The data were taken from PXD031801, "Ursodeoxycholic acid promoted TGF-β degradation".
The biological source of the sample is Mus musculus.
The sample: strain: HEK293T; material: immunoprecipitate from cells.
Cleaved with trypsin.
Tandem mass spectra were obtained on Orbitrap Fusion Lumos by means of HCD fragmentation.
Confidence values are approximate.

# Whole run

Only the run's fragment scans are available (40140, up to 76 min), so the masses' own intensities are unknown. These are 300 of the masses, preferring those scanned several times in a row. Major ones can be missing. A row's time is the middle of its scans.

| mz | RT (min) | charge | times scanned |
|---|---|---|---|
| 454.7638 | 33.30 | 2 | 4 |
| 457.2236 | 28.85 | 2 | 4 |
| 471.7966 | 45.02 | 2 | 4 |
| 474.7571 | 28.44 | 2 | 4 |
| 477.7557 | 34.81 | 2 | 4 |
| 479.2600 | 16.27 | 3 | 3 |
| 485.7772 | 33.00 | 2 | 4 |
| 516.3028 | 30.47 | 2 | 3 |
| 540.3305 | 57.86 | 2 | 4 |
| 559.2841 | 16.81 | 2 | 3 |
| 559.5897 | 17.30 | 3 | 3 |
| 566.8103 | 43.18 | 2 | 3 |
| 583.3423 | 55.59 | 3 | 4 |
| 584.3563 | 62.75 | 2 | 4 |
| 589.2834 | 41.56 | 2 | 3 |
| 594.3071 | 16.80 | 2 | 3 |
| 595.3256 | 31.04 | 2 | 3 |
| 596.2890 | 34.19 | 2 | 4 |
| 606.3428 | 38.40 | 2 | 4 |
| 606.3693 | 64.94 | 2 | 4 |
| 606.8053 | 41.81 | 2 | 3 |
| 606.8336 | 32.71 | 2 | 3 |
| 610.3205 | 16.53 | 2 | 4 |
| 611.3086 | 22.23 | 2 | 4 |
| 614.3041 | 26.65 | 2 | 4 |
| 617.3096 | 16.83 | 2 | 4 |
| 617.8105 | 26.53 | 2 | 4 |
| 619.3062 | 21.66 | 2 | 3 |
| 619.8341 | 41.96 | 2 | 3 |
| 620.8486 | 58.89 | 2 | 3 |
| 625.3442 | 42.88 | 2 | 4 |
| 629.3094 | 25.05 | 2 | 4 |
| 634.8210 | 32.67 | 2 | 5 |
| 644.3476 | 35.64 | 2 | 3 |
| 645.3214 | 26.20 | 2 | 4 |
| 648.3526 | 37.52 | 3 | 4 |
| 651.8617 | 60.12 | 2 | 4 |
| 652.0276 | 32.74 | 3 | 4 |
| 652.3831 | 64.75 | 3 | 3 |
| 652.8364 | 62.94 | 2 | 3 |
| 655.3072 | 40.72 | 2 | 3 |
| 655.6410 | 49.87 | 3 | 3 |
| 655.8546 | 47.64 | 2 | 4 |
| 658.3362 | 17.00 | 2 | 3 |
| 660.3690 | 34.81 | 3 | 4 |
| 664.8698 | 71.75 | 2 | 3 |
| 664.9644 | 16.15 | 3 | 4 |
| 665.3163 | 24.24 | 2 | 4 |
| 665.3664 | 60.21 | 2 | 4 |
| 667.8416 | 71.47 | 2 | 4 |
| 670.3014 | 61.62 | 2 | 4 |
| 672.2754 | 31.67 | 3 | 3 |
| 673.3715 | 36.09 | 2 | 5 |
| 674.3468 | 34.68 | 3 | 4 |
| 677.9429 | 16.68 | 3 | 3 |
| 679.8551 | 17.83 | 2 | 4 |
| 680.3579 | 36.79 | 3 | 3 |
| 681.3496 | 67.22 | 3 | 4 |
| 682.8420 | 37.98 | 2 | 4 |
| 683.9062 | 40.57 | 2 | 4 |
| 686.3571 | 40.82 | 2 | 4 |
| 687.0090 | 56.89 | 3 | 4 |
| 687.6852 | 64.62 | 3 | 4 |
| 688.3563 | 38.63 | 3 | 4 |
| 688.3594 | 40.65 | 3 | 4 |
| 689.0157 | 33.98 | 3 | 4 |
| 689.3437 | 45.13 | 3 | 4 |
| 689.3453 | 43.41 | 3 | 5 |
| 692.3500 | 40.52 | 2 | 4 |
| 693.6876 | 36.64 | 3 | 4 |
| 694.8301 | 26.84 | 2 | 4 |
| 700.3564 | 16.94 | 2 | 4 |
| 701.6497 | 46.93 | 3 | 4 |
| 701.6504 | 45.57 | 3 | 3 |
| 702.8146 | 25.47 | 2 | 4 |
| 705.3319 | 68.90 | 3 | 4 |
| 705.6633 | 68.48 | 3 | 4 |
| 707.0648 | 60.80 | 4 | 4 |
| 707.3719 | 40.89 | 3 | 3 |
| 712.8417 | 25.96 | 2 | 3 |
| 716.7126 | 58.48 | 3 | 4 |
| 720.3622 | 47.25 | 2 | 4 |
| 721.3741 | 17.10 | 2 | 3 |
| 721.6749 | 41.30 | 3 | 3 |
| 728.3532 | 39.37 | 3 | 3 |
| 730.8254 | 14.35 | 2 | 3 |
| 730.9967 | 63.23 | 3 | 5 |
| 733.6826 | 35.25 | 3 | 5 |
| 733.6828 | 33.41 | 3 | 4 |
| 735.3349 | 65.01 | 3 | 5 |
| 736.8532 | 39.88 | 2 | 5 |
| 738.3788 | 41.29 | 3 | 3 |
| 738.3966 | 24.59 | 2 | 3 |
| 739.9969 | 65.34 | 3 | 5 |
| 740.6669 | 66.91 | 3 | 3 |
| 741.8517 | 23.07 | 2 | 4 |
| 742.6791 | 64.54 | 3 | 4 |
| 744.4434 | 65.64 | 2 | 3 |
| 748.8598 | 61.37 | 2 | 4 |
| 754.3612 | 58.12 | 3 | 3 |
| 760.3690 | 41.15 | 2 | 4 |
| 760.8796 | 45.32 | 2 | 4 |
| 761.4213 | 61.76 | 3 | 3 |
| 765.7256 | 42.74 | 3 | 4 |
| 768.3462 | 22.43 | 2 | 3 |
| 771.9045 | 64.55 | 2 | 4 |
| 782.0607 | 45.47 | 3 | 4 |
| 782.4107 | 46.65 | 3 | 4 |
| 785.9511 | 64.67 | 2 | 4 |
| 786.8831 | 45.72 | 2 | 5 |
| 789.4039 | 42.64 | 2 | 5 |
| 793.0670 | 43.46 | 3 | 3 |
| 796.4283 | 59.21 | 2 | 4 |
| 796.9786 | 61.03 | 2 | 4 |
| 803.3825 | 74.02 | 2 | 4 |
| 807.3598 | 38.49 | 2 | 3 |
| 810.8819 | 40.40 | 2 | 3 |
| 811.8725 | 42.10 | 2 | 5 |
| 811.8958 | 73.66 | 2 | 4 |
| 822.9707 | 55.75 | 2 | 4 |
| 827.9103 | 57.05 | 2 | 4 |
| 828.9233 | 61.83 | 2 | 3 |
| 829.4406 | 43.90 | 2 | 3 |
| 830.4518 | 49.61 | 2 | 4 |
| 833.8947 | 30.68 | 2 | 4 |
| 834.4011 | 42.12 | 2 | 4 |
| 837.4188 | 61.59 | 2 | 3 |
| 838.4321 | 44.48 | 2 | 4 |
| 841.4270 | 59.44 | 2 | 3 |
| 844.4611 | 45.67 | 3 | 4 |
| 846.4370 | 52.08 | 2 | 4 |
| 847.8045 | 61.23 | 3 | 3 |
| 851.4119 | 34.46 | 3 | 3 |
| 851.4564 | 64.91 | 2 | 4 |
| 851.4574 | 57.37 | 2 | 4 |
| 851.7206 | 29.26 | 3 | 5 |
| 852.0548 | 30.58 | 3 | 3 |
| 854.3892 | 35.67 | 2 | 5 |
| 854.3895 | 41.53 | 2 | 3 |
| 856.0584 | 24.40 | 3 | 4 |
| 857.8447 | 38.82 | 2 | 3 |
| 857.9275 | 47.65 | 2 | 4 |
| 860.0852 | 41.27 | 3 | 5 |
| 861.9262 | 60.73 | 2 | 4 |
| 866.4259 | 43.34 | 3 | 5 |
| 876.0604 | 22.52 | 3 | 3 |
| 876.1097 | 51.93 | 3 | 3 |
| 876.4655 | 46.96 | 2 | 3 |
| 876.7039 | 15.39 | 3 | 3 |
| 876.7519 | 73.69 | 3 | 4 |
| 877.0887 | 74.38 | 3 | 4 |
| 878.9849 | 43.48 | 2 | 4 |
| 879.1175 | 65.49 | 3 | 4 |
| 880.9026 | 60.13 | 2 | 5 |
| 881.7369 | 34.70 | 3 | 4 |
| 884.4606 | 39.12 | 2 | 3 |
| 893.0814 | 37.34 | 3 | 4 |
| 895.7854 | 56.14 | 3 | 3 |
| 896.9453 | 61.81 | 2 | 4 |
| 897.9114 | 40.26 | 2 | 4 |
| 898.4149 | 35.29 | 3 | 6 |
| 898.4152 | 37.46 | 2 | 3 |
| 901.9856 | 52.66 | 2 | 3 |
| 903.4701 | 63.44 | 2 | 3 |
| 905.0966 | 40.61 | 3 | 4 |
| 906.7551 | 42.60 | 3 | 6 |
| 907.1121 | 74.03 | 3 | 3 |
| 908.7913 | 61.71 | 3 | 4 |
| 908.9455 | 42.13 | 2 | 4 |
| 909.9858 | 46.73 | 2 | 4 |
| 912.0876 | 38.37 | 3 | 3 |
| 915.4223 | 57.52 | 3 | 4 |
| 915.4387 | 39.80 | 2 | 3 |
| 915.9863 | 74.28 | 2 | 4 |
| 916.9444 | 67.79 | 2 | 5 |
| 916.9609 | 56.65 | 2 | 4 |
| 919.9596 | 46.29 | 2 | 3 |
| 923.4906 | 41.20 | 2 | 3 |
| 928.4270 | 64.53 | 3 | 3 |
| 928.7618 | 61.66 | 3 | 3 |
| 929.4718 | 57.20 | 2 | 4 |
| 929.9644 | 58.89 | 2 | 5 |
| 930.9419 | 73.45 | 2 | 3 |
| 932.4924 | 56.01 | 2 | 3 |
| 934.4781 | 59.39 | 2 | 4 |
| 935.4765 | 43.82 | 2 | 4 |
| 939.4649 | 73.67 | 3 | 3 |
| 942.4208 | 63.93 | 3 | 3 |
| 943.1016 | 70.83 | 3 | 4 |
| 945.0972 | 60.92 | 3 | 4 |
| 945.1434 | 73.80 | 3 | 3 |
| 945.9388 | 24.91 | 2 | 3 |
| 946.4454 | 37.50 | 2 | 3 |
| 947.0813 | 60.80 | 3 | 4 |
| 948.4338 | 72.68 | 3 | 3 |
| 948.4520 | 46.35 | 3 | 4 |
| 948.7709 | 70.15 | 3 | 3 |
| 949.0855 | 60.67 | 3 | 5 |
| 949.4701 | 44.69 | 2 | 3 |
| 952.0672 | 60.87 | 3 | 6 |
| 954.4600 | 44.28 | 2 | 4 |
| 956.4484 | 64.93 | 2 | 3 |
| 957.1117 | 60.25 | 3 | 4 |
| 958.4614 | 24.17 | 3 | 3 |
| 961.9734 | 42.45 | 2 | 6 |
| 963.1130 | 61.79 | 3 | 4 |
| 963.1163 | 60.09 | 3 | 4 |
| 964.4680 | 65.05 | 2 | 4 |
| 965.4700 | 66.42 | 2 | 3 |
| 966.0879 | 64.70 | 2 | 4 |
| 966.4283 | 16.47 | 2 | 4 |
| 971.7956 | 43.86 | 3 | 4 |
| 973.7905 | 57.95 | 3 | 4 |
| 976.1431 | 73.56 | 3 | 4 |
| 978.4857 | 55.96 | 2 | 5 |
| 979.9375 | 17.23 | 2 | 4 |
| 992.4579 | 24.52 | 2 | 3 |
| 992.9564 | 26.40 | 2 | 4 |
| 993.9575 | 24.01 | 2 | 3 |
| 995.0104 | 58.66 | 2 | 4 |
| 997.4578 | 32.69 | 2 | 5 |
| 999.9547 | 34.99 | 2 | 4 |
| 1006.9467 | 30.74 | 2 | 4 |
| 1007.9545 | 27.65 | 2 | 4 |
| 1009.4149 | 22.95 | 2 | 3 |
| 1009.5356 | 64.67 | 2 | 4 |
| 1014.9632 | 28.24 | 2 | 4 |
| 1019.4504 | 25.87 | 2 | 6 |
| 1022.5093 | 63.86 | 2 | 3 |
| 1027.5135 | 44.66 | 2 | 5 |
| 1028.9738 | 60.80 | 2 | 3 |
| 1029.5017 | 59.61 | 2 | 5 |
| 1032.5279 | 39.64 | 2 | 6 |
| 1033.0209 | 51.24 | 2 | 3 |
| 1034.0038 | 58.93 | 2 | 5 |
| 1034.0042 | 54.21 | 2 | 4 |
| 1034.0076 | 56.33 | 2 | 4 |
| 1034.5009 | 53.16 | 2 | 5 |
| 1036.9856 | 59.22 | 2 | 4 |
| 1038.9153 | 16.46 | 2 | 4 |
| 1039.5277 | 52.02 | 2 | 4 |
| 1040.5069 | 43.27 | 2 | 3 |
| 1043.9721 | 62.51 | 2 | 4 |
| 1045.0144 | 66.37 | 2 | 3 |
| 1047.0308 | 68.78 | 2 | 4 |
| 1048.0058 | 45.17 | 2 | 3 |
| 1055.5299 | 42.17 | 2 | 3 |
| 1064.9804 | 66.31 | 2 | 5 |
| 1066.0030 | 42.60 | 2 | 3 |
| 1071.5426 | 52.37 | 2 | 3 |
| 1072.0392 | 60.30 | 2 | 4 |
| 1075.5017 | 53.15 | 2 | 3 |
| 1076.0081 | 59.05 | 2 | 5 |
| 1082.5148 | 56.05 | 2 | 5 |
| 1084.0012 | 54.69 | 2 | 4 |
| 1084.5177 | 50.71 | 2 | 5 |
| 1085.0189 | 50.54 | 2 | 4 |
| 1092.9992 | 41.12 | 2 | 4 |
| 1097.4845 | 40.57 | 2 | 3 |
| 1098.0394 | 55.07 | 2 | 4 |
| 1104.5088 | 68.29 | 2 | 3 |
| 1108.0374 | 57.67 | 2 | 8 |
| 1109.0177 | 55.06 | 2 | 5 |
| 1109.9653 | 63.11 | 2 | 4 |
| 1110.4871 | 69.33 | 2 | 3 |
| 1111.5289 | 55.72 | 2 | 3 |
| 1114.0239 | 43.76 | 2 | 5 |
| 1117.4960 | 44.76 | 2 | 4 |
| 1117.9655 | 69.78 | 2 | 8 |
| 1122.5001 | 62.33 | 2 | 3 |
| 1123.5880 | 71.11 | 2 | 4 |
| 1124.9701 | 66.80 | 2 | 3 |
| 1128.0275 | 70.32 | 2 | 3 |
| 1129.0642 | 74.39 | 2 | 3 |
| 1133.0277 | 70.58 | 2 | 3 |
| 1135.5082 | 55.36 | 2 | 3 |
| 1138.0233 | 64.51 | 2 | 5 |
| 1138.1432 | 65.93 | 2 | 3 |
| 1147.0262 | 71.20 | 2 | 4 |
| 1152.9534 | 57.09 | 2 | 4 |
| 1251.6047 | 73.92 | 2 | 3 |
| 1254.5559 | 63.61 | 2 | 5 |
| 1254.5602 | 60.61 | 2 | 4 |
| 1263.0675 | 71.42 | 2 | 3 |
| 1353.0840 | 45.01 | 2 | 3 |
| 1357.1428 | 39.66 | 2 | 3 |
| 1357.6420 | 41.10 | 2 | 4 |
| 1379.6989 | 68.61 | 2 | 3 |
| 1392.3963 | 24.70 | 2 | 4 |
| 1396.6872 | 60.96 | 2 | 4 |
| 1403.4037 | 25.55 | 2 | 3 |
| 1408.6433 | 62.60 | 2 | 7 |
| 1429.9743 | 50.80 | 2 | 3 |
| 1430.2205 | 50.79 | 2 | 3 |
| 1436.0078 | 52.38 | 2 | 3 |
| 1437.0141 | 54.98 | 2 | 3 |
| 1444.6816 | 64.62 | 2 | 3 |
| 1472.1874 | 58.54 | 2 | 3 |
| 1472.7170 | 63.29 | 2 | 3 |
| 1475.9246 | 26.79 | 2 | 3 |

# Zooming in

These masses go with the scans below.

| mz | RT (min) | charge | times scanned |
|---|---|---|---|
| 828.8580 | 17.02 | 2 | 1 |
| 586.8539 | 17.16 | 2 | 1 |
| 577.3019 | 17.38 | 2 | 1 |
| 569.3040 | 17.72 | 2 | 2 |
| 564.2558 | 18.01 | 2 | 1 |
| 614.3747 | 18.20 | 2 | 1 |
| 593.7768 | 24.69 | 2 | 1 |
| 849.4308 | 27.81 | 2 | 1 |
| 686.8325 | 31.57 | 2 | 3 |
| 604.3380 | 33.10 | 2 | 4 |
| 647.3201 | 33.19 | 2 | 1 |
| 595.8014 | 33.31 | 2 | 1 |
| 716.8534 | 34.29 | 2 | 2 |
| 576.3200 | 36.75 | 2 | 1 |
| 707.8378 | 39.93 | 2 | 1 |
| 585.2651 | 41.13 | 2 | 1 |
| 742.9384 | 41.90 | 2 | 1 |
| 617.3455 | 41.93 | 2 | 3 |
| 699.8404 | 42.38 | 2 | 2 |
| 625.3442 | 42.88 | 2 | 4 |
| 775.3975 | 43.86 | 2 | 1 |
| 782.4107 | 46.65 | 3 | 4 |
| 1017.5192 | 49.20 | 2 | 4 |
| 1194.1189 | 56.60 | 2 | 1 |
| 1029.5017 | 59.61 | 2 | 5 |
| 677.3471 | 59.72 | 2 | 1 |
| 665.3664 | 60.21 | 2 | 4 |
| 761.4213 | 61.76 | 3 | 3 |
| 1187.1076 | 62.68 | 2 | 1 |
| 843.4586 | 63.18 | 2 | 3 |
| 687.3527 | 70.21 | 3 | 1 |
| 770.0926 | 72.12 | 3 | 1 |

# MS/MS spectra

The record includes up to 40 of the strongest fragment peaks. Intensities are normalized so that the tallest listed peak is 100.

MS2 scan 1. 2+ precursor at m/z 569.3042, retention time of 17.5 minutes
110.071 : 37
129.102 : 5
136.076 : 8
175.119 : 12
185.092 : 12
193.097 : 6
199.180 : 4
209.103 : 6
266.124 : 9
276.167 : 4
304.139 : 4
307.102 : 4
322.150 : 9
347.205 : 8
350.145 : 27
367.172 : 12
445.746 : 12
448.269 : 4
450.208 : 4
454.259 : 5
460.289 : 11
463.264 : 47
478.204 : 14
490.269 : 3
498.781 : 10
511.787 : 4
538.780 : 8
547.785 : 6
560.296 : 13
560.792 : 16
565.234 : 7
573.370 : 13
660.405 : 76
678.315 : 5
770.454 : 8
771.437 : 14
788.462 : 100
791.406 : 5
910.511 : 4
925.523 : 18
Interpreted peaks:
  175.119 y1 +R
  276.167 y2 +T
  347.205 y3 +A
  460.289 y4 +L
  573.370 y5 +L
  660.405 y6 +S
  788.462 y7 +Q
  925.523 y8 +H
  463.264 y8^2+
  498.781 y9^2+ +A
  350.145 b3 +[Delta:H(2)C(2)]-DAH
  478.204 b4 +Q
  565.234 b5 +S
  678.315 b6 +L
  791.406 b7 +L
  770.454 y7-18
  771.437 y7-17
  454.259 y8-18^2+
  490.269 y9-17^2+
  185.092 a2
  322.150 a3
  450.208 a4
  560.296 prec-18^2+
  560.792 prec-17^2+
  209.103 AH internal
  266.124 HQ internal
  110.071 immonium H
Call: [Delta:H(2)C(2)]-DAHQSLLATR
Est. probability: 85%

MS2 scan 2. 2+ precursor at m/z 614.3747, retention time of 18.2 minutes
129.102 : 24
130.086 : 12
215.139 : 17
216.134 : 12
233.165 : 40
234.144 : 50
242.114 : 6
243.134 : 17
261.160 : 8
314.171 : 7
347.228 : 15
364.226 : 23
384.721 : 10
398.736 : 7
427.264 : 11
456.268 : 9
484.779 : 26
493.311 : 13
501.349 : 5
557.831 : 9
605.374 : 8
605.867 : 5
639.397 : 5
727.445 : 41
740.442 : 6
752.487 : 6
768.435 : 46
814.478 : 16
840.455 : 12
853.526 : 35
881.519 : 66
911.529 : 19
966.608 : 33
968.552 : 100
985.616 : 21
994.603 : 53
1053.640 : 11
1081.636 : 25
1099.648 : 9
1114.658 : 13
Interpreted peaks:
  234.144 y2 +SK
  347.228 y3 +L
  985.616 y9
  493.311 y9^2+
  1114.658 y10 +E
  557.831 y10^2+
  243.134 b2 +IE
  314.171 b3 +A
  768.435 b7
  384.721 b7^2+
  881.519 b8 +I
  994.603 b9 +L
  1081.636 b10 +S
  129.102 y1-18
  130.086 y1-17
  216.134 y2-18
  215.139 a2
  740.442 a7
  853.526 a8
  966.608 a9
  1053.640 a10
  605.374 prec-18^2+
Call: IEAIRGQILSK
Est. probability: 99%
Further peaks fit a co-eluting peptide: FIGPSPEVVRK, 2+, precursor 614.86. Ions: b2 261.160, y4 501.349, y6 727.445, y7 814.478, y8 911.529, y9 968.552

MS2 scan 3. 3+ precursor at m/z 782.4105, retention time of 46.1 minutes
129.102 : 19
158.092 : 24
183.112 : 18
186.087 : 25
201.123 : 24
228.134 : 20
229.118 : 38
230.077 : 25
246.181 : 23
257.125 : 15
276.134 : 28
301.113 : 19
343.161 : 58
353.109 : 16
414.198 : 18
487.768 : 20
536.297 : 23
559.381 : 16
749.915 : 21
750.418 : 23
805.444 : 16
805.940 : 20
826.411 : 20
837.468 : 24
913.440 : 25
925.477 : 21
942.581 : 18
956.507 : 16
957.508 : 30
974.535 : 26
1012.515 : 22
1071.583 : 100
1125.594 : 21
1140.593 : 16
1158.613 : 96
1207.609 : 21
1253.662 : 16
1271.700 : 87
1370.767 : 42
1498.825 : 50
Interpreted peaks:
  246.181 y2 +VK
  559.381 y5 +SLL
  837.468 y7 +YD
  974.535 y8 +H
  487.768 y8^2+
  1071.583 y9 +P
  536.297 y9^2+
  1158.613 y10 +S
  1271.700 y11 +I
  1370.767 y12 +V
  1498.825 y14 +GA
  749.915 y14^2+
  229.118 b2 +LD
  343.161 b3 +N
  414.198 b4 +A
  129.102 y1-18
  957.508 y8-17
  201.123 a2
  158.092 NA-28 internal
  186.087 NA internal
  228.134 GAV internal
  230.077 DN internal
  257.125 QGA internal
  276.134 FQ internal
  301.113 DNA internal
  750.418 y14^2+ isotope
Call: LDNASAFQGAVISPHYDSLLVK
Est. probability: 99%

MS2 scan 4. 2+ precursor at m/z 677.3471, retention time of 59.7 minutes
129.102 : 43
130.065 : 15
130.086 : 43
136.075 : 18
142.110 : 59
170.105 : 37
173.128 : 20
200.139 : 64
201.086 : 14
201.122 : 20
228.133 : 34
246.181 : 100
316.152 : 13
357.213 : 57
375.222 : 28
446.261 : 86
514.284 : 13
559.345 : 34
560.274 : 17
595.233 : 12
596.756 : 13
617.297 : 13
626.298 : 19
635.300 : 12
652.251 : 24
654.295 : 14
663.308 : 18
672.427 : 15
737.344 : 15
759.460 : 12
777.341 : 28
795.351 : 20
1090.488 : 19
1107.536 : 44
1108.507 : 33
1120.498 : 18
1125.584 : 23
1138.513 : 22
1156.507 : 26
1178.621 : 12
Interpreted peaks:
  246.181 y2 +VK
  375.222 y3 +E
  446.261 y4 +A
  559.345 y5 +I
  672.427 y6 +I
  759.460 y7 +S
  228.133 b2 +NL
  595.233 b5 +D[Cation:Al]LD
  795.351 b7 +SI
  1108.507 b10 +IAE
  129.102 y1-18
  130.086 y1-17
  357.213 y3-18
  777.341 b7-18
  1090.488 b10-18
  200.139 a2
  173.128 SI-28 internal
  201.086 AE internal
  201.122 SI internal
  316.152 LDS internal
Call: NLDLDSIIAEVK with an aluminium ion in place of three protons (+23.958 Da) (unlocalised)
Est. probability: 90%

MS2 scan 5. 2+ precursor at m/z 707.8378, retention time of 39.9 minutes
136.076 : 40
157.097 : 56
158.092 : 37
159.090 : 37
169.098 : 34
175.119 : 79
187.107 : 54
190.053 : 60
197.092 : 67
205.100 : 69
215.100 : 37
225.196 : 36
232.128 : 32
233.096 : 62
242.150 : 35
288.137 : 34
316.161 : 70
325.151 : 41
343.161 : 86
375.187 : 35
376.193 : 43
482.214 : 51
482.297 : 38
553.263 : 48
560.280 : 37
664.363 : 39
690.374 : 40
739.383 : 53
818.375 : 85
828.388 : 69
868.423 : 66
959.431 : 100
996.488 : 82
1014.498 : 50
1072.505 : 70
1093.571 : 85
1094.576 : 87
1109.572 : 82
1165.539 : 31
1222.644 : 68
Interpreted peaks:
  553.263 y5
  828.388 y7 +FQ
  959.431 y8 +M
  1072.505 y9 +I
  215.100 b2 +[Acetyl]-TA
  343.161 b3 +Q
  197.092 b2-18
  325.151 b3-18
  187.107 a2
  136.076 immonium Y
Call: [Acetyl]-TAQIMFQAYGDK
Est. probability: 35%

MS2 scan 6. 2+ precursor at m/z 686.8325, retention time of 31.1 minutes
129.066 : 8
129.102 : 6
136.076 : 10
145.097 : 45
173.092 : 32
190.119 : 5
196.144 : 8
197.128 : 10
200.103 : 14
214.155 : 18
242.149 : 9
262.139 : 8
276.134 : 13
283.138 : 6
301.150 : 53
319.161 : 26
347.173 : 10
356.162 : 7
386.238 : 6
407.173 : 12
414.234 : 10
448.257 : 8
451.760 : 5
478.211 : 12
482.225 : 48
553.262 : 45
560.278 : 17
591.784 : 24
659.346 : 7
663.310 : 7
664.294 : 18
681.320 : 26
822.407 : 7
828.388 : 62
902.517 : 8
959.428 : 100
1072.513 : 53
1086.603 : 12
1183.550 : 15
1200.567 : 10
Interpreted peaks:
  262.139 y2 +DK
  319.161 y3 +G
  482.225 y4 +Y
  553.262 y5 +A
  681.320 y6 +Q
  828.388 y7 +F
  959.428 y8 +M
  1072.513 y9 +I
  1200.567 y10 +Q
  173.092 b2 +TA
  301.150 b3 +Q
  414.234 b4 +I
  129.102 y1-18
  663.310 y6-18
  664.294 y6-17
  1183.550 y10-17
  591.784 y10-18^2+
  283.138 b3-18
  145.097 a2
  386.238 a4
  200.103 AQ internal
  214.155 QI-28 internal
  242.149 QI internal
  276.134 FQ internal
  347.173 FQA internal
  407.173 MFQ internal
  478.211 MFQA internal
  136.076 immonium Y
Call: TAQIMFQAYGDK
Est. probability: 99%

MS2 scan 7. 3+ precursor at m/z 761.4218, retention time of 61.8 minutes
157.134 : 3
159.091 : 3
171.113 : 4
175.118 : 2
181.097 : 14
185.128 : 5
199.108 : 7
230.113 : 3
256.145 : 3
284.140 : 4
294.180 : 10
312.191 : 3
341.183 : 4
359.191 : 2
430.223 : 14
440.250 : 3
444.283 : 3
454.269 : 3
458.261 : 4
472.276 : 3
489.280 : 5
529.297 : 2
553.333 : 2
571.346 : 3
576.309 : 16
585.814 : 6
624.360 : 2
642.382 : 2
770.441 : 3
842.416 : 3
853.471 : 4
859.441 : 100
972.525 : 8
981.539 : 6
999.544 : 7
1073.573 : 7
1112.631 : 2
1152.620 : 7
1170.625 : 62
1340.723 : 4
Interpreted peaks:
  175.118 y1 +R
  489.280 y5
  576.309 y6 +S
  859.441 y8 +PW
  430.223 y8^2+
  972.525 y9 +L
  1073.573 y10 +T
  1170.625 y11 +P
  585.814 y11^2+
  1340.723 y13 +GI
  185.128 b2 +IA
  359.191 b4 +SS
  472.276 b5 +I
  571.346 b6 +V
  642.382 b7 +A
  770.441 b8 +Q
  999.544 b11 +TAG
  1112.631 b12 +I
  842.416 y8-17
  1152.620 y11-18
  341.183 b4-18
  454.269 b5-18
  553.333 b6-18
  853.471 b9-18
  981.539 b11-18
  157.134 a2
  444.283 a5
  171.113 VA internal
  181.097 PT-18 internal
  199.108 PT internal
  230.113 QT internal
  256.145 PW-28 internal
  284.140 PW internal
  294.180 IPT-18 internal
  312.191 IPT internal
  159.091 immonium W
Call: IASSIVAQTAGIPTLPWSGSGLR
Est. probability: 99%

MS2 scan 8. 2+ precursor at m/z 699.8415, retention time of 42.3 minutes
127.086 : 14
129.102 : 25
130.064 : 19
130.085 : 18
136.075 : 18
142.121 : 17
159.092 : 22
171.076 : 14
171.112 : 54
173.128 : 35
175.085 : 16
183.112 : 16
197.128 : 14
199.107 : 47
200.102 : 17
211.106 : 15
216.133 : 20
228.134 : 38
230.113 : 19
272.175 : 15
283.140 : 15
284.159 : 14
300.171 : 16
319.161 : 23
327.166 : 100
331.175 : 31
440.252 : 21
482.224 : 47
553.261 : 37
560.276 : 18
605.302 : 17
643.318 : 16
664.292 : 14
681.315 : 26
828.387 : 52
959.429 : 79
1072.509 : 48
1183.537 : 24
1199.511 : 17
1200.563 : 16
Against scan 6, this peptide measures about 26.02 Da heavier. Recurring here: scan 6's y3, y4, y5, y6, y7, y8, y9 and y10. Shifted by that mass: scan 6's b2 to 199.107, b3 to 327.166, b4 to 440.252.
Interpreted peaks:
  319.161 y3 +GDK
  482.224 y4 +Y
  553.261 y5 +A
  681.315 y6 +Q
  828.387 y7 +F
  959.429 y8 +M
  1072.509 y9 +I
  1200.563 y10 +Q
  199.107 b2 +[Delta:H(2)C(2)]-TA
  327.166 b3 +Q
  440.252 b4 +I
  129.102 y1-18
  130.085 y1-17
  664.292 y6-17
  1183.537 y10-17
  171.112 a2
  200.102 AQ internal
  136.075 immonium Y
Call: [Delta:H(2)C(2)]-TAQIMFQAYGDK
Est. probability: 75%

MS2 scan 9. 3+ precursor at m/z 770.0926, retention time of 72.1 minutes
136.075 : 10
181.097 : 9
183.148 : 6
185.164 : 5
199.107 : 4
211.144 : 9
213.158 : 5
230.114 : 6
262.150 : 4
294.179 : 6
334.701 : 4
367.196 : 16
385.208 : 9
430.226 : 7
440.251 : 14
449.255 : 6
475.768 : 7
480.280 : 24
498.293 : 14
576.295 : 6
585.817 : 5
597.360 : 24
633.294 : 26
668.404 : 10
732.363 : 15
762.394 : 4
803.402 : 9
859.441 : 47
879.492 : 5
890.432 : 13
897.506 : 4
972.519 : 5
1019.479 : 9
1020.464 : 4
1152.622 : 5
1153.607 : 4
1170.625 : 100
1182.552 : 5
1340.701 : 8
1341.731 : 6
Interpreted peaks:
  762.394 y7
  859.441 y8 +P
  430.226 y8^2+
  972.519 y9 +L
  1170.625 y11 +PT
  585.817 y11^2+
  211.144 b2 +[Delta:H(2)C(2)]-IA
  385.208 b4 +SS
  498.293 b5 +I
  597.360 b6 +V
  668.404 b7 +A
  897.506 b9 +QT
  1152.622 y11-18
  1153.607 y11-17
  367.196 b4-18
  480.280 b5-18
  879.492 b9-18
  183.148 a2
  181.097 PT-18 internal
  185.164 IV-28 internal
  199.107 PT internal
  213.158 IV internal
  230.114 QT internal
Call: [Delta:H(2)C(2)]-IASSIVAQTAGIPTLPWSGSGLR
Est. probability: 40%

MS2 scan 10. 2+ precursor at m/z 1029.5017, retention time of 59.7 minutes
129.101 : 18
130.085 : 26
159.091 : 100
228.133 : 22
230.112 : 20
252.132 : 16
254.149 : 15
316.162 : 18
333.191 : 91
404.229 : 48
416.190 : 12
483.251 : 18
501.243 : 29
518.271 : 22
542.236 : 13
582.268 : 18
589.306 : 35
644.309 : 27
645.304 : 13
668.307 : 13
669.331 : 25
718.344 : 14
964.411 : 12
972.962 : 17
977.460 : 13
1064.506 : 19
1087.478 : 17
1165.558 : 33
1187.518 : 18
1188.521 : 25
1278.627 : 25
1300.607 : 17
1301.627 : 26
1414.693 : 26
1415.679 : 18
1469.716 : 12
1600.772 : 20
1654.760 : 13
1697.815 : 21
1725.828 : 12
Interpreted peaks: none made
Call: unknown

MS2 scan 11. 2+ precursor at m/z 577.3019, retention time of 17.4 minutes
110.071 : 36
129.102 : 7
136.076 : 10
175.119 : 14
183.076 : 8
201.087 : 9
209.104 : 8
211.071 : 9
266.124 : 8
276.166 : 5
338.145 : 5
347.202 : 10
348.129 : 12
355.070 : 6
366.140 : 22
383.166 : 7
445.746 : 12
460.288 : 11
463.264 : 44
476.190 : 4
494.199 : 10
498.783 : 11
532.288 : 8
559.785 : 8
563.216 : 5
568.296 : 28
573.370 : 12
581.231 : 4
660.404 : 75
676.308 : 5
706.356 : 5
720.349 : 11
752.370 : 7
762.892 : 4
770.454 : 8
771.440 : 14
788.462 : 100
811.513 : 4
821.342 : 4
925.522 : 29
Relative to scan 1, this peptide measures about 16.00 Da heavier. The peaks in common include that scan's y3, y4, y5, y6, y7, y8, y8^2+ and y9^2+. Shifted by that mass: scan 1's b3 to 366.140, b4 to 494.199, b5 to 581.231.
Interpreted peaks:
  175.119 y1 +R
  276.166 y2 +T
  347.202 y3 +A
  460.288 y4 +L
  573.370 y5 +L
  660.404 y6 +S
  788.462 y7 +Q
  925.522 y8 +H
  463.264 y8^2+
  498.783 y9^2+ +A
  366.140 b3 +[Acetyl]-DAH
  494.199 b4 +Q
  581.231 b5 +S
  770.454 y7-18
  771.440 y7-17
  211.071 b2-18
  348.129 b3-18
  476.190 b4-18
  563.216 b5-18
  676.308 b6-18
  201.087 a2
  338.145 a3
  568.296 prec-18^2+
  209.104 AH internal
  266.124 HQ internal
  110.071 immonium H
Call: [Acetyl]-DAHQSLLATR
Est. probability: 85%

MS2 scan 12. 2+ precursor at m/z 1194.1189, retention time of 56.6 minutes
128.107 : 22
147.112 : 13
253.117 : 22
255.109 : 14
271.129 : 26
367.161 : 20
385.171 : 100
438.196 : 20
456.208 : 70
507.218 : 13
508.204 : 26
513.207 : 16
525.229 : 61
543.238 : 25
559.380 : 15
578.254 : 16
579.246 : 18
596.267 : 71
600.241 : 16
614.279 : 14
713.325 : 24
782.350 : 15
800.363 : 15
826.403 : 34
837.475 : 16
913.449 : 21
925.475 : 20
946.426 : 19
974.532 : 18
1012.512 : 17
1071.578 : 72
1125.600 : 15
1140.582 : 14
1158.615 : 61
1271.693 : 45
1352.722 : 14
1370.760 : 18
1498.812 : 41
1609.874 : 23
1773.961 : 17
Compared with scan 3, this peptide measures about 42.01 Da heavier. Shared peaks include that scan's y5, y7, y8, y9, y10, y11, y12 and y14. Shifted by that mass: that scan's b2 to 271.129, b3 to 385.171, b4 to 456.208.
Interpreted peaks:
  147.112 y1 +K
  559.380 y5
  837.475 y7 +YD
  974.532 y8 +H
  1071.578 y9 +P
  1158.615 y10 +S
  1271.693 y11 +I
  1370.760 y12 +V
  1498.812 y14 +GA
  1773.961 y16 +FQ
  271.129 b2 +[Acetyl]-LD
  385.171 b3 +N
  456.208 b4 +A
  543.238 b5 +S
  614.279 b6 +A
  946.426 b9 +FQG
  1609.874 y15-17
  253.117 b2-18
  367.161 b3-18
  438.196 b4-18
  525.229 b5-18
  596.267 b6-18
  128.107 a1
  513.207 PHYD internal
  600.241 PHYDS internal
  713.325 PHYDSL internal
Call: [Acetyl]-LDNASAFQGAVISPHYDSLLVK
Est. probability: 90%

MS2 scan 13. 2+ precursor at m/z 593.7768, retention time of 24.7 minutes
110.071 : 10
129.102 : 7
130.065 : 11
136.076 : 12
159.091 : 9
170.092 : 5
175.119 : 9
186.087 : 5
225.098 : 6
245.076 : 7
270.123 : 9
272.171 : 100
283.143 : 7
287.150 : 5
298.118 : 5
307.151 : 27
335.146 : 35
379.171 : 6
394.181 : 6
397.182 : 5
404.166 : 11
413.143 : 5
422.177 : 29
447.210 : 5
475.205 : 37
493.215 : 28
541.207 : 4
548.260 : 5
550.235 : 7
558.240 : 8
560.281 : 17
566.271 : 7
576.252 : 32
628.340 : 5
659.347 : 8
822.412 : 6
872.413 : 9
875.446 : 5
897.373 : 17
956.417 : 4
Interpreted peaks:
  175.119 y1 +R
  272.171 y2 +P
  628.340 y5 +QLD
  872.413 y7 +DE
  298.118 b2-17
  413.143 b3-17
  541.207 b4-18
  897.373 b7-18
  287.150 a2
  159.091 immonium W
Call: QWDEQLDPR
Est. probability: 99%

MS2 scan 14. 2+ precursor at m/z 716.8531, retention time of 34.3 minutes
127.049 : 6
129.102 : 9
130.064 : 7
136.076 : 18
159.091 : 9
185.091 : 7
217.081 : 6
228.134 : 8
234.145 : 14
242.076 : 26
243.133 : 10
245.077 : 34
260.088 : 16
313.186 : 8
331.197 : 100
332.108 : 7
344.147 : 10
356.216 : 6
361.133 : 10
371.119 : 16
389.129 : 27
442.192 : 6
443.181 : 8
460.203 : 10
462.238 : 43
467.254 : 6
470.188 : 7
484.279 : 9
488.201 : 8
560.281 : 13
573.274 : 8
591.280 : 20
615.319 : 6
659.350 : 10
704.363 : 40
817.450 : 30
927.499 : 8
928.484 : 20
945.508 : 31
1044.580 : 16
Interpreted peaks:
  234.145 y2 +SK
  331.197 y3 +P
  462.238 y4 +M
  591.280 y5 +E
  704.363 y6 +L
  817.450 y7 +I
  945.508 y8 +Q
  1044.580 y9 +V
  260.088 b3 +GSD
  389.129 b4 +E
  488.201 b5 +V
  129.102 y1-18
  313.186 y3-18
  573.274 y5-18
  927.499 y8-18
  928.484 y8-17
  127.049 b2-18
  242.076 b3-18
  371.119 b4-18
  470.188 b5-18
  361.133 a4
  460.203 a5
  185.091 PS internal
  217.081 DE-28 internal
  228.134 VQ internal
  243.133 LE internal
  245.077 DE internal
  332.108 SDE internal
  344.147 DEV internal
  356.216 ILE internal
  484.279 QILE internal
Call: GSDEVQILEMPSK
Est. probability: 99%

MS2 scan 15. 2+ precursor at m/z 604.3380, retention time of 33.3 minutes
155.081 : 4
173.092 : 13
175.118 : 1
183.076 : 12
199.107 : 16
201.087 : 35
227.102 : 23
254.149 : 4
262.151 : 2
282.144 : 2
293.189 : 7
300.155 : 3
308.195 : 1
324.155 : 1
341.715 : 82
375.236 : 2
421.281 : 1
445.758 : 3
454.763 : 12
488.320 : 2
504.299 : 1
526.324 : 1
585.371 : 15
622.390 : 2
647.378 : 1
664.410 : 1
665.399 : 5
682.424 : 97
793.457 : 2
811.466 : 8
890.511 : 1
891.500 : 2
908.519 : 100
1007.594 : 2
Interpreted peaks:
  175.118 y1 +R
  262.151 y2 +S
  375.236 y3 +L
  488.320 y4 +L
  585.371 y5 +P
  293.189 y5^2+
  682.424 y6 +P
  341.715 y6^2+
  811.466 y7 +E
  908.519 y8 +P
  454.763 y8^2+
  1007.594 y9 +V
  504.299 y9^2+
  201.087 b2 +EA
  300.155 b3 +V
  664.410 y6-18
  665.399 y6-17
  793.457 y7-18
  890.511 y8-18
  891.500 y8-17
  445.758 y8-18^2+
  183.076 b2-18
  282.144 b3-18
  173.092 a2
  199.107 PE-28 internal
  227.102 PE internal
  308.195 PPL internal
  324.155 PEP internal
  421.281 PPLL internal
  647.378 PEPPLL internal
Call: EAVPEPPLLSR
Est. probability: 99%

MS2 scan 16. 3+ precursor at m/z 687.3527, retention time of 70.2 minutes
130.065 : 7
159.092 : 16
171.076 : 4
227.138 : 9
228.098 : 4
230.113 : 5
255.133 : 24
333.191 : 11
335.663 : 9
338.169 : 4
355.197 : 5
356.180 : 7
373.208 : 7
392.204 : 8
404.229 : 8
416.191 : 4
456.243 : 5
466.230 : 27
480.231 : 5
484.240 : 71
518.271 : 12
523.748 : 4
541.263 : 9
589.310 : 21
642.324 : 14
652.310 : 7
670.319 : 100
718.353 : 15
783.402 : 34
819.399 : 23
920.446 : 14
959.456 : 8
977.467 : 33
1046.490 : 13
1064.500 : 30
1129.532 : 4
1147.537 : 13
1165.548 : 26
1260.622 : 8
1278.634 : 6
Interpreted peaks:
  333.191 y2 +WK
  404.229 y3 +A
  518.271 y4 +N
  589.310 y5 +A
  718.353 y6 +E
  819.399 y7 +T
  920.446 y8 +T
  977.467 y9 +G
  1064.500 y10 +S
  1165.548 y11 +T
  1278.634 y12 +L
  355.197 b3 +[Delta:H(2)C(2)]-INT
  959.456 y9-18
  480.231 y9-18^2+
  1046.490 y10-18
  523.748 y10-18^2+
  1147.537 y11-18
  1260.622 y12-18
  338.169 b3-17
  466.230 b4-17
  652.310 b5-17
  230.113 TQ internal
  416.191 TQW internal
  159.092 immonium W
Call: [Delta:H(2)C(2)]-INTQWLLTSGTTEANAWK
Est. probability: 85%

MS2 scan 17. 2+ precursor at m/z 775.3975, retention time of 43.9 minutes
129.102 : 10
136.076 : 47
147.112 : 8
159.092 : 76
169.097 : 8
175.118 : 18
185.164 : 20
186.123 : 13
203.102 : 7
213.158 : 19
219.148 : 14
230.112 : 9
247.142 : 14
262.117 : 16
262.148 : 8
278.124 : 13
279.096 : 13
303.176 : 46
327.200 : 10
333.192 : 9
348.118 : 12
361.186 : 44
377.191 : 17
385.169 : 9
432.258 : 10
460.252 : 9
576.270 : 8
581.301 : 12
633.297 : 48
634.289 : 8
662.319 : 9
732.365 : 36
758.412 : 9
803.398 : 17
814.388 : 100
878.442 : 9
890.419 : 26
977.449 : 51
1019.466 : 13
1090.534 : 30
Interpreted peaks:
  175.118 y1 +R
  303.176 y2 +Q
  814.388 y7
  977.449 y8 +Y
  1090.534 y9 +L
  247.142 b2 +VF
  361.186 b3 +N
  460.252 b4 +V
  219.148 a2
  333.192 a3
  432.258 a4
  169.097 PA internal
  185.164 VL-28 internal
  213.158 VL internal
  262.117 FN internal
  327.200 NVL internal
  136.076 immonium Y
Call: VFNVLYPMPADQR
Est. probability: 99%

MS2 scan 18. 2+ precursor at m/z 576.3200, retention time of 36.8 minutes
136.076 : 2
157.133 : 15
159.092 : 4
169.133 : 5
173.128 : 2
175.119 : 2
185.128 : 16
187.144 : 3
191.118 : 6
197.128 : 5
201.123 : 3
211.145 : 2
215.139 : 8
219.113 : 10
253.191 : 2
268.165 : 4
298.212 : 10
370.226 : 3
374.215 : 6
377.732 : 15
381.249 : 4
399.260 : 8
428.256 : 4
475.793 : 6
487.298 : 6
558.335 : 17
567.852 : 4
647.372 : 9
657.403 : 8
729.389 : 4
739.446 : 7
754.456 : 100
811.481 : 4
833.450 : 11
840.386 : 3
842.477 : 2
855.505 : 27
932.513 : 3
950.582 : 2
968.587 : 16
Interpreted peaks: none made
Call: unknown

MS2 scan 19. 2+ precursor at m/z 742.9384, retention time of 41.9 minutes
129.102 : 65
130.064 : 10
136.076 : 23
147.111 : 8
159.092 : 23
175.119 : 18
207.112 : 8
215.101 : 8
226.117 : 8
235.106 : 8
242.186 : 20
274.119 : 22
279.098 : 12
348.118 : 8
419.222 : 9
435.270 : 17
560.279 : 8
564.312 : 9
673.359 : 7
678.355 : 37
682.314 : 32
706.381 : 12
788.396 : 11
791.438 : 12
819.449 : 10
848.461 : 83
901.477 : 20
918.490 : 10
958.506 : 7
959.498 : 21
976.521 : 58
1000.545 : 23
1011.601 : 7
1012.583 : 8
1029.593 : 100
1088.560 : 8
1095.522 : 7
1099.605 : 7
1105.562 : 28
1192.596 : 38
Interpreted peaks:
  147.111 y1 +K
  419.222 y4 +SAN
  706.381 y7 +SSL
  819.449 y8 +L
  1029.593 y10 +PL
  215.101 b2 +VD
  129.102 y1-18
  1012.583 y10-17
Call: VDLKPLLSSLSANK
Est. probability: 90%
Further peaks fit a co-eluting peptide: GSFSEQGINEFLR, 2+, precursor 742.36. Ions: y1 175.119, y3 435.270, y4 564.312, y5 678.355, y6 791.438, y7 848.461, y8 976.521, y9 1105.562, y10 1192.596

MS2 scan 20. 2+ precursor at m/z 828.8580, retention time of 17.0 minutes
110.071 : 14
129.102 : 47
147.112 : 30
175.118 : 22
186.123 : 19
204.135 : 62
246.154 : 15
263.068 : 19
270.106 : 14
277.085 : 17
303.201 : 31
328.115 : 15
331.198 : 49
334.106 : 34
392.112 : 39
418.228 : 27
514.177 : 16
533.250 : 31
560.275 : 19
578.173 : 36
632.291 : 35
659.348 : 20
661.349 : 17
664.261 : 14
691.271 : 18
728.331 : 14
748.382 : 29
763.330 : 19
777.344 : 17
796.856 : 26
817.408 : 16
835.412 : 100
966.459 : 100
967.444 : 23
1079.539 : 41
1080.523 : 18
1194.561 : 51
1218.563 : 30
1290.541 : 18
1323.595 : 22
Interpreted peaks:
  147.112 y1 +K
  204.135 y2 +G
  303.201 y3 +V
  418.228 y4 +D
  533.250 y5 +D
  661.349 y6 +K
  748.382 y7 +S
  835.412 y8 +S
  966.459 y9 +M
  1079.539 y10 +L
  1194.561 y11 +D
  1323.595 y12 +E
  334.106 b3 +ADM[Oxidation]
  578.173 b5 +ED
  129.102 y1-18
  186.123 y2-18
  817.408 y8-18
  270.106 b3-64
  514.177 b5-64
  796.856 prec-64^2+
  263.068 DM[Oxidation] internal
  277.085 M[Oxidation]E internal
  392.112 DM[Oxidation]E internal
Call: ADM[Oxidation]EDLMSSKDDVGK
Est. probability: 99%

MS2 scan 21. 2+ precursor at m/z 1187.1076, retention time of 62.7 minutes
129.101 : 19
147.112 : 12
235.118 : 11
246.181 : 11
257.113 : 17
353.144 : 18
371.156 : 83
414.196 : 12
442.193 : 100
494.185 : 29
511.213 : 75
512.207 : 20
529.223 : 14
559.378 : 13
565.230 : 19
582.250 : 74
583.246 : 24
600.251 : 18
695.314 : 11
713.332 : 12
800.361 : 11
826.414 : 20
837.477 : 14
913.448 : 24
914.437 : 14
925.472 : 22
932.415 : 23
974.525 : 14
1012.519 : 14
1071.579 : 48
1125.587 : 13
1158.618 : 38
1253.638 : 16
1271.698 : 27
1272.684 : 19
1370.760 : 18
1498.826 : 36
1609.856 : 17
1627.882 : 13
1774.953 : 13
Against scan 3, this peptide measures about 27.99 Da heavier. The peaks in common include scan 3's y5, y7, y8, y9, y10, y11, y12 and y14. Shifted by that mass: that scan's b2 to 257.113, b3 to 371.156, b4 to 442.193.
Interpreted peaks:
  147.112 y1 +K
  246.181 y2 +V
  559.378 y5 +SLL
  837.477 y7 +YD
  974.525 y8 +H
  1071.579 y9 +P
  1158.618 y10 +S
  1271.698 y11 +I
  1370.760 y12 +V
  1498.826 y14 +GA
  257.113 b2 +[Formyl]-LD
  371.156 b3 +N
  442.193 b4 +A
  529.223 b5 +S
  600.251 b6 +A
  932.415 b9 +FQG
  129.101 y1-18
  1609.856 y15-17
  353.144 b3-18
  511.213 b5-18
  512.207 b5-17
  582.250 b6-18
  583.246 b6-17
  414.196 a4
  235.118 PH internal
Call: [Formyl]-LDNASAFQGAVISPHYDSLLVK
Est. probability: 90%

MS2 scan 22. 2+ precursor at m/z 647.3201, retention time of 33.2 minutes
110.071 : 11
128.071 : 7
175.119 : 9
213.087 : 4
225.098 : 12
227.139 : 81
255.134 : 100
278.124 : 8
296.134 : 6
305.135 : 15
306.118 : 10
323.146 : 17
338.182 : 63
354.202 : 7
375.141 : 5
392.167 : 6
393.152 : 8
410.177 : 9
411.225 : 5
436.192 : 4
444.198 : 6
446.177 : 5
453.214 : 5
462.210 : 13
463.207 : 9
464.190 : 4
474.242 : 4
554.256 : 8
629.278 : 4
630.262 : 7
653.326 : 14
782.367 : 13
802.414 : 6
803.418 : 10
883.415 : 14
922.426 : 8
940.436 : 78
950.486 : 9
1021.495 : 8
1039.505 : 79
Interpreted peaks:
  175.119 y1 +R
  338.182 y2 +Y
  453.214 y3 +D
  554.256 y4 +T
  653.326 y5 +V
  782.367 y6 +E
  883.415 y7 +T
  940.436 y8 +G
  1039.505 y9 +V
  255.134 b2 +[Delta:H(2)C(2)]-VE
  354.202 b3 +V
  411.225 b4 +G
  922.426 y8-18
  462.210 y8-17^2+
  1021.495 y9-18
  227.139 a2
Call: [Delta:H(2)C(2)]-VEVGTEVTDYR
Est. probability: 80%

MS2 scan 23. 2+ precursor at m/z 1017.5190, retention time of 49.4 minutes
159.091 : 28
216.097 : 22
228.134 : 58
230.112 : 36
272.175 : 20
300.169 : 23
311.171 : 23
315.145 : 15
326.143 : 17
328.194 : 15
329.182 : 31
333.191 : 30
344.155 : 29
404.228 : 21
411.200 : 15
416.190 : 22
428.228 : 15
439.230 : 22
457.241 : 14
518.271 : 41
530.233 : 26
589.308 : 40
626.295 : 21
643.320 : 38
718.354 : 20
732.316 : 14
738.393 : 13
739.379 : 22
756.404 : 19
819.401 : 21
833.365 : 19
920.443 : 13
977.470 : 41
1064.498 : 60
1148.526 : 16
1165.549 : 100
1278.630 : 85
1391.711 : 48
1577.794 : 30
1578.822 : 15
Compared with scan 16, the neutral mass is about 26.01 Da lighter. Shared peaks include scan 16's y5, y6, y7, y8, y9, y10, y11 and y12. Moved by the same mass: scan 16's b3 to 329.182.
Interpreted peaks:
  333.191 y2 +WK
  404.228 y3 +A
  518.271 y4 +N
  589.308 y5 +A
  718.354 y6 +E
  819.401 y7 +T
  920.443 y8 +T
  977.470 y9 +G
  1064.498 y10 +S
  1165.549 y11 +T
  1278.630 y12 +L
  1391.711 y13 +L
  1577.794 y14 +W
  228.134 b2 +IN
  329.182 b3 +T
  457.241 b4 +Q
  643.320 b5 +W
  756.404 b6 +L
  1148.526 y11-17
  311.171 b3-18
  439.230 b4-18
  626.295 b5-17
  738.393 b6-18
  739.379 b6-17
  216.097 NT internal
  230.112 TQ internal
  272.175 WL-28 internal
  300.169 WL internal
  315.145 QW internal
  326.143 NTQ-18 internal
  344.155 NTQ internal
  416.190 TQW internal
  428.228 QWL internal
  530.233 NTQW internal
  159.091 immonium W
Call: INTQWLLTSGTTEANAWK
Est. probability: 99%

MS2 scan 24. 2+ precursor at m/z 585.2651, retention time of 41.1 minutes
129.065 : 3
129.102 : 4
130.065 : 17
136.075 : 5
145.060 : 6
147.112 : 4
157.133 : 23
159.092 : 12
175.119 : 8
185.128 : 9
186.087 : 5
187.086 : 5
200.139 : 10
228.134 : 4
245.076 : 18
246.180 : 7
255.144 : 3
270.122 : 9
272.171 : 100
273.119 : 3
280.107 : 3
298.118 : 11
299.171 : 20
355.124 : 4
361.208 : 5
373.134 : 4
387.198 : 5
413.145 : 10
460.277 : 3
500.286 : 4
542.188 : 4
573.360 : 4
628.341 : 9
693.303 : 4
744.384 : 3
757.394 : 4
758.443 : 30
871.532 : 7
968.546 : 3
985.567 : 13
Against scan 13, this peptide measures about 17.02 Da lighter. The peaks in common include scan 13's y1, y2 and y5.
Interpreted peaks:
  175.119 y1 +R
  272.171 y2 +P
  387.198 y3 +D
  500.286 y4 +L
  628.341 y5 +Q
  298.118 b2 +[Gln->pyro-Glu]-QW
  413.145 b3 +D
  542.188 b4 +E
  255.144 y2-17
  280.107 b2-18
  270.122 a2
  245.076 DE internal
  355.124 DEQ-18 internal
  373.134 DEQ internal
  159.092 immonium W
Call: [Gln->pyro-Glu]-QWDEQLDPR
Est. probability: 99%
Further peaks fit a co-eluting peptide: AINIGQLVDVK, 2+, precursor 585.35. Ions: y1 147.112, b2 185.128, y2 246.180, b3 299.171, y3 361.208, y4 460.277, y5 573.360, y7 758.443, y9 985.567

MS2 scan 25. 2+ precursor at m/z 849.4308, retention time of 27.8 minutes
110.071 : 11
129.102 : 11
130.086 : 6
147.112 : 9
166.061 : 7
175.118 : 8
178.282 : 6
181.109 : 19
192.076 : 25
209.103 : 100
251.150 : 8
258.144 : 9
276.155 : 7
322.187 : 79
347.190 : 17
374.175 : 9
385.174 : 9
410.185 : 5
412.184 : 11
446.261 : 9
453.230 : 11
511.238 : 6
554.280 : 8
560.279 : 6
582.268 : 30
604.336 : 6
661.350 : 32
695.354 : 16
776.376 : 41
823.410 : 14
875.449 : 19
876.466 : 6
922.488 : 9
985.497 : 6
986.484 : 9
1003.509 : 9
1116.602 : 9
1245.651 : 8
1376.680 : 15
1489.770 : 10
Interpreted peaks:
  147.112 y1 +K
  276.155 y2 +E
  347.190 y3 +A
  446.261 y4 +V
  604.336 y6 +GT
  661.350 y7 +G
  776.376 y8 +N[Deamidated]
  875.449 y9 +V
  1003.509 y10 +Q
  1116.602 y11 +I
  1245.651 y12 +E
  1376.680 y13 +M
  1489.770 y14 +L
  209.103 b2 +AH
  322.187 b3 +L
  453.230 b4 +M
  582.268 b5 +E
  695.354 b6 +I
  823.410 b7 +Q
  922.488 b8 +V
  129.102 y1-18
  130.086 y1-17
  258.144 y2-18
  985.497 y10-18
  986.484 y10-17
  181.109 a2
  251.150 HL internal
  374.175 LME internal
  110.071 immonium H
Call: AHLMEIQVN[Deamidated]GGTVAEK
Est. probability: 99%

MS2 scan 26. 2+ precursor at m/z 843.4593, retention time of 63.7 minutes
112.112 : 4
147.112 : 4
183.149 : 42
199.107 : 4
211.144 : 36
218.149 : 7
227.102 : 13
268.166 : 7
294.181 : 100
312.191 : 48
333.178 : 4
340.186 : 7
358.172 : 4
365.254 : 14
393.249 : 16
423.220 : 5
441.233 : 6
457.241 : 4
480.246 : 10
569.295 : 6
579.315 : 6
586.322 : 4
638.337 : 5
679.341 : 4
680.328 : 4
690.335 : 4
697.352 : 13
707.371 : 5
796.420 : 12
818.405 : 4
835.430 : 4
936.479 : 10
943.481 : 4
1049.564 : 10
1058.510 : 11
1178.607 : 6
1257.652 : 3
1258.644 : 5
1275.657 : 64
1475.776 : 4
Interpreted peaks:
  147.112 y1 +K
  218.149 y2 +A
  333.178 y3 +D
  480.246 y4 +F
  579.315 y5 +V
  707.371 y6 +Q
  835.430 y7 +Q
  936.479 y8 +T
  1049.564 y9 +L
  1178.607 y10 +E
  1275.657 y11 +P
  638.337 y11^2+
  1475.776 y13 +TV
  211.144 b2 +[Delta:H(2)C(2)]-AL
  312.191 b3 +T
  818.405 y7-17
  1257.652 y11-18
  1258.644 y11-17
  294.181 b3-18
  393.249 b4-18
  183.149 a2
  199.107 PE-28 internal
  227.102 PE internal
  340.186 PEL internal
  358.172 TQQ internal
  441.233 PELT internal
  457.241 TQQV internal
  569.295 PELTQ internal
  697.352 PELTQQ internal
Call: [Delta:H(2)C(2)]-ALTVPELTQQVFDAK
Est. probability: 90%

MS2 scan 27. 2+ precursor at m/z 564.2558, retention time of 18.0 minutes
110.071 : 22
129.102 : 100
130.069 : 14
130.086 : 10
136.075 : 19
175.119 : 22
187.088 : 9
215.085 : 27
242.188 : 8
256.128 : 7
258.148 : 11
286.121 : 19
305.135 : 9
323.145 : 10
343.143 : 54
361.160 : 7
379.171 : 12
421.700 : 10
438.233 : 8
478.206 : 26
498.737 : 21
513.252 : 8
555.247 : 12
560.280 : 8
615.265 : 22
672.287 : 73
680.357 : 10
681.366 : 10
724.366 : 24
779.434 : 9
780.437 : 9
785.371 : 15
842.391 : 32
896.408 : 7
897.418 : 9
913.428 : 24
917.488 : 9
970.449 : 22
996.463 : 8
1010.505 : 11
Interpreted peaks:
  175.119 y1 +R
  478.206 y4 +GMD
  615.265 y5 +H
  672.287 y6 +G
  785.371 y7 +L
  842.391 y8 +G
  421.700 y8^2+
  913.428 y9 +A
  970.449 y10 +G
  215.085 b2 +[Delta:H(2)C(2)]-MG
  286.121 b3 +A
  343.143 b4 +G
  513.252 b6 +LG
  896.408 y9-17
  130.069 a1
  187.088 a2
  555.247 prec-18^2+
  110.071 immonium H
Call: [Delta:H(2)C(2)]-MGAGLGHGMDR
Est. probability: 85%

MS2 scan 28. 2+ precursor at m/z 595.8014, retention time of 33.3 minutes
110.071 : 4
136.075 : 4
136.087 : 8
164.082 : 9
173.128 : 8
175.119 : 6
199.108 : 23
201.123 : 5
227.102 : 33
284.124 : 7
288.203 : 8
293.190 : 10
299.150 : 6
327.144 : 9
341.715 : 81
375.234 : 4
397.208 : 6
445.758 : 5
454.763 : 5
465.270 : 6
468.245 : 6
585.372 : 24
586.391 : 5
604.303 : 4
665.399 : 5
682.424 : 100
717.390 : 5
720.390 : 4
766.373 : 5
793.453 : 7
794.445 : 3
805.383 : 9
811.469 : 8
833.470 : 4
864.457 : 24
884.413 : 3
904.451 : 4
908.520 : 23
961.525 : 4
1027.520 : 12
Interpreted peaks:
  175.119 y1 +R
  604.303 y5
  717.390 y6 +I
  864.457 y7 +F
  1027.520 y8 +Y
  164.082 b1 +[Delta:H(2)C(2)]-H
  327.144 b2 +Y
  136.087 a1
  299.150 a2
  110.071 immonium H
  136.075 immonium Y
Call: [Delta:H(2)C(2)]-HYFIEVNSR
Est. probability: 85%

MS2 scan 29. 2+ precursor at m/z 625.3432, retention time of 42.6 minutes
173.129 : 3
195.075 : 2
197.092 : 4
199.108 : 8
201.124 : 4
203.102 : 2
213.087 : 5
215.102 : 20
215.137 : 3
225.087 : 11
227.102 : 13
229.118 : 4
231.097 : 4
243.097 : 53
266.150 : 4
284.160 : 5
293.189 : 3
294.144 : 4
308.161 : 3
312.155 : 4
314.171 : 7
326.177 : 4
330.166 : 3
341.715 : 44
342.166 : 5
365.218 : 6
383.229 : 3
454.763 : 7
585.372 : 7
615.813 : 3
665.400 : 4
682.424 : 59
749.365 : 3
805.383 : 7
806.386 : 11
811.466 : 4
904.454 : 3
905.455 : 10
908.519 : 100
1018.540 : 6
Relative to scan 15, the neutral mass is about 42.01 Da heavier. The peaks in common include that scan's y5, y5^2+, y6, y6^2+, y7, y8 and y8^2+. Moved by the same mass: scan 15's b2 to 243.097, b3 to 342.166.
Interpreted peaks:
  585.372 y5
  293.189 y5^2+
  682.424 y6 +P
  341.715 y6^2+
  811.466 y7 +E
  908.519 y8 +P
  454.763 y8^2+
  243.097 b2 +[Acetyl]-EA
  342.166 b3 +V
  665.400 y6-17
  225.087 b2-18
  215.102 a2
  314.171 a3
  173.129 LS-28 internal
  199.108 PE-28 internal
  201.124 LS internal
  227.102 PE internal
Call: [Acetyl]-EAVPEPPLLSR
Est. probability: 80%

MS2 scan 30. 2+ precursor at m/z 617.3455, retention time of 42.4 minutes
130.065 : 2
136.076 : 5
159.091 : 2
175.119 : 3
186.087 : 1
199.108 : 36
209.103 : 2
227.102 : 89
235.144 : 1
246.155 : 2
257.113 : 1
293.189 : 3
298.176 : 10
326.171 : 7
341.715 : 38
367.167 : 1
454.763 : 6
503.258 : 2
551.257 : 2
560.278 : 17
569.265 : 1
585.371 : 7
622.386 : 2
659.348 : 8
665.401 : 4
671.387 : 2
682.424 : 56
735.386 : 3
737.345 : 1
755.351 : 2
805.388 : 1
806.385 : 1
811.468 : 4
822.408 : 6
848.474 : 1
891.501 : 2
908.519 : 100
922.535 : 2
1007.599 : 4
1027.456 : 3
Relative to scan 15, the neutral mass is about 26.02 Da heavier. Shared peaks include scan 15's y1, y5, y5^2+, y6, y6^2+, y7, y8 and y8^2+. Moved by the same mass: scan 15's b2 to 227.102, b3 to 326.171.
Interpreted peaks:
  175.119 y1 +R
  585.371 y5
  293.189 y5^2+
  682.424 y6 +P
  341.715 y6^2+
  811.468 y7 +E
  908.519 y8 +P
  454.763 y8^2+
  227.102 b2 +[Delta:H(2)C(2)]-EA
  326.171 b3 +V
  665.401 y6-17
  891.501 y8-17
  199.108 a2
  298.176 a3
Call: [Delta:H(2)C(2)]-EAVPEPPLLSR
Est. probability: 85%

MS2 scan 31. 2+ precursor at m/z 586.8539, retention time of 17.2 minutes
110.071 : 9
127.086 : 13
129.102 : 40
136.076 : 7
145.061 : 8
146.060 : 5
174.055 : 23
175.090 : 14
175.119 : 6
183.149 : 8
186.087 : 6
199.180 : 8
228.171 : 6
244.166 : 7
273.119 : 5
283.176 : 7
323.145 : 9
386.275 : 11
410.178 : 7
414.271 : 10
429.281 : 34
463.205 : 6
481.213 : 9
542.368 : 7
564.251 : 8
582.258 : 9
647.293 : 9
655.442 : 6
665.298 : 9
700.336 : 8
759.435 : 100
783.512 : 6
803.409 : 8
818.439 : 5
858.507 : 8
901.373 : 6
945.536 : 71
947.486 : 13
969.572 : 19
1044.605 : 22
Interpreted peaks:
  175.119 y1 +R
  759.435 y7
  858.507 y8 +V
  945.536 y9 +S
  1044.605 y10 +V
  228.171 b2 +KV
  414.271 b4 +SV
  386.275 a4
Call: KVSVPSTVISR
Est. probability: 99%
Further peaks fit a co-eluting peptide: AMGEQLLPGKK, 2+, precursor 586.33. Ions: y4 429.281, y5 542.368, y7 783.512, y9 969.572

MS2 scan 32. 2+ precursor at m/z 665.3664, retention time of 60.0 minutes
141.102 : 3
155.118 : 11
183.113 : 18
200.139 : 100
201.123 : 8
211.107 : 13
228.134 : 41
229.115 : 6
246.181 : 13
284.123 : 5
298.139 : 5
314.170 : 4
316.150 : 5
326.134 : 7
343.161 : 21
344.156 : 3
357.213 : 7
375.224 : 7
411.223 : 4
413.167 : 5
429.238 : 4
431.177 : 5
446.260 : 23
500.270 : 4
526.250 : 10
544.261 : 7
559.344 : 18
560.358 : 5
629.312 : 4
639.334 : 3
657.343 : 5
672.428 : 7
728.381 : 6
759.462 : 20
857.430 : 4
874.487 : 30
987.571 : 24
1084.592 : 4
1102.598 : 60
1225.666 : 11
Compared with scan 4, the neutral mass is about 23.96 Da lighter. The peaks in common include that scan's b2, y2, y3, y4, y5, y6 and y7.
Interpreted peaks:
  246.181 y2 +VK
  375.224 y3 +E
  446.260 y4 +A
  559.344 y5 +I
  672.428 y6 +I
  759.462 y7 +S
  874.487 y8 +D
  987.571 y9 +L
  1102.598 y10 +D
  228.134 b2 +NL
  343.161 b3 +D
  357.213 y3-18
  429.238 y4-17
  1084.592 y10-18
  211.107 b2-17
  326.134 b3-17
  200.139 a2
  183.113 SI-18 internal
  201.123 SI internal
  298.139 LDS-18 internal
  314.170 IAE internal
  316.150 LDS internal
  431.177 DLDS internal
Call: NLDLDSIIAEVK
Est. probability: 99%

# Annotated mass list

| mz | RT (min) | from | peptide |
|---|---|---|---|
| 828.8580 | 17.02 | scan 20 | ADM[Oxidation]EDLMSSKDDVGK |
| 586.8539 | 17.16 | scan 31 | KVSVPSTVISR |
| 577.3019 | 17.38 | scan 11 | [Acetyl]-DAHQSLLATR |
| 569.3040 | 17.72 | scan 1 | [Delta:H(2)C(2)]-DAHQSLLATR |
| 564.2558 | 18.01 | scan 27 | [Delta:H(2)C(2)]-MGAGLGHGMDR |
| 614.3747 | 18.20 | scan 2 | IEAIRGQILSK |
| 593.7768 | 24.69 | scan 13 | QWDEQLDPR |
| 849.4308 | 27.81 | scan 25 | AHLMEIQVN[Deamidated]GGTVAEK |
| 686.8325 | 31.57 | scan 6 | TAQIMFQAYGDK |
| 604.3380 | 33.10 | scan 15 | EAVPEPPLLSR |
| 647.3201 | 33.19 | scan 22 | [Delta:H(2)C(2)]-VEVGTEVTDYR (uncertain) |
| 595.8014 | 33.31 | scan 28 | [Delta:H(2)C(2)]-HYFIEVNSR |
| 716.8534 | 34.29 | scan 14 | GSDEVQILEMPSK |
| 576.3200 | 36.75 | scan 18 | unassigned |
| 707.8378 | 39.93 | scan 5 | [Acetyl]-TAQIMFQAYGDK (only a guess) |
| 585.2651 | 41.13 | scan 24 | [Gln->pyro-Glu]-QWDEQLDPR |
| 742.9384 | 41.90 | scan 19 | VDLKPLLSSLSANK |
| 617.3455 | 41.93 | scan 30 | [Delta:H(2)C(2)]-EAVPEPPLLSR |
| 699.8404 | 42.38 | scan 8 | [Delta:H(2)C(2)]-TAQIMFQAYGDK (uncertain) |
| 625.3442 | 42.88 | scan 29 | [Acetyl]-EAVPEPPLLSR (uncertain) |
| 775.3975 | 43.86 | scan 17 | VFNVLYPMPADQR |
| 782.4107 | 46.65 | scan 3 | LDNASAFQGAVISPHYDSLLVK |
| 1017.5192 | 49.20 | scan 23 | INTQWLLTSGTTEANAWK |
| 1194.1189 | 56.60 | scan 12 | [Acetyl]-LDNASAFQGAVISPHYDSLLVK |
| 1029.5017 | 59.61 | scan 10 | unassigned |
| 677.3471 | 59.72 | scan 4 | NLDLDSIIAEVK, carrying an aluminium ion in place of three protons (+23.958 Da) at an undetermined site |
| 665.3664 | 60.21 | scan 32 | NLDLDSIIAEVK |
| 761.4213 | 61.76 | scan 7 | IASSIVAQTAGIPTLPWSGSGLR |
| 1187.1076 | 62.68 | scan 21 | [Formyl]-LDNASAFQGAVISPHYDSLLVK |
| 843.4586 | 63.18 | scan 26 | [Delta:H(2)C(2)]-ALTVPELTQQVFDAK |
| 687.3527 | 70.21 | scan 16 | [Delta:H(2)C(2)]-INTQWLLTSGTTEANAWK |
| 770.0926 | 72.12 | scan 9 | [Delta:H(2)C(2)]-IASSIVAQTAGIPTLPWSGSGLR (only a guess) |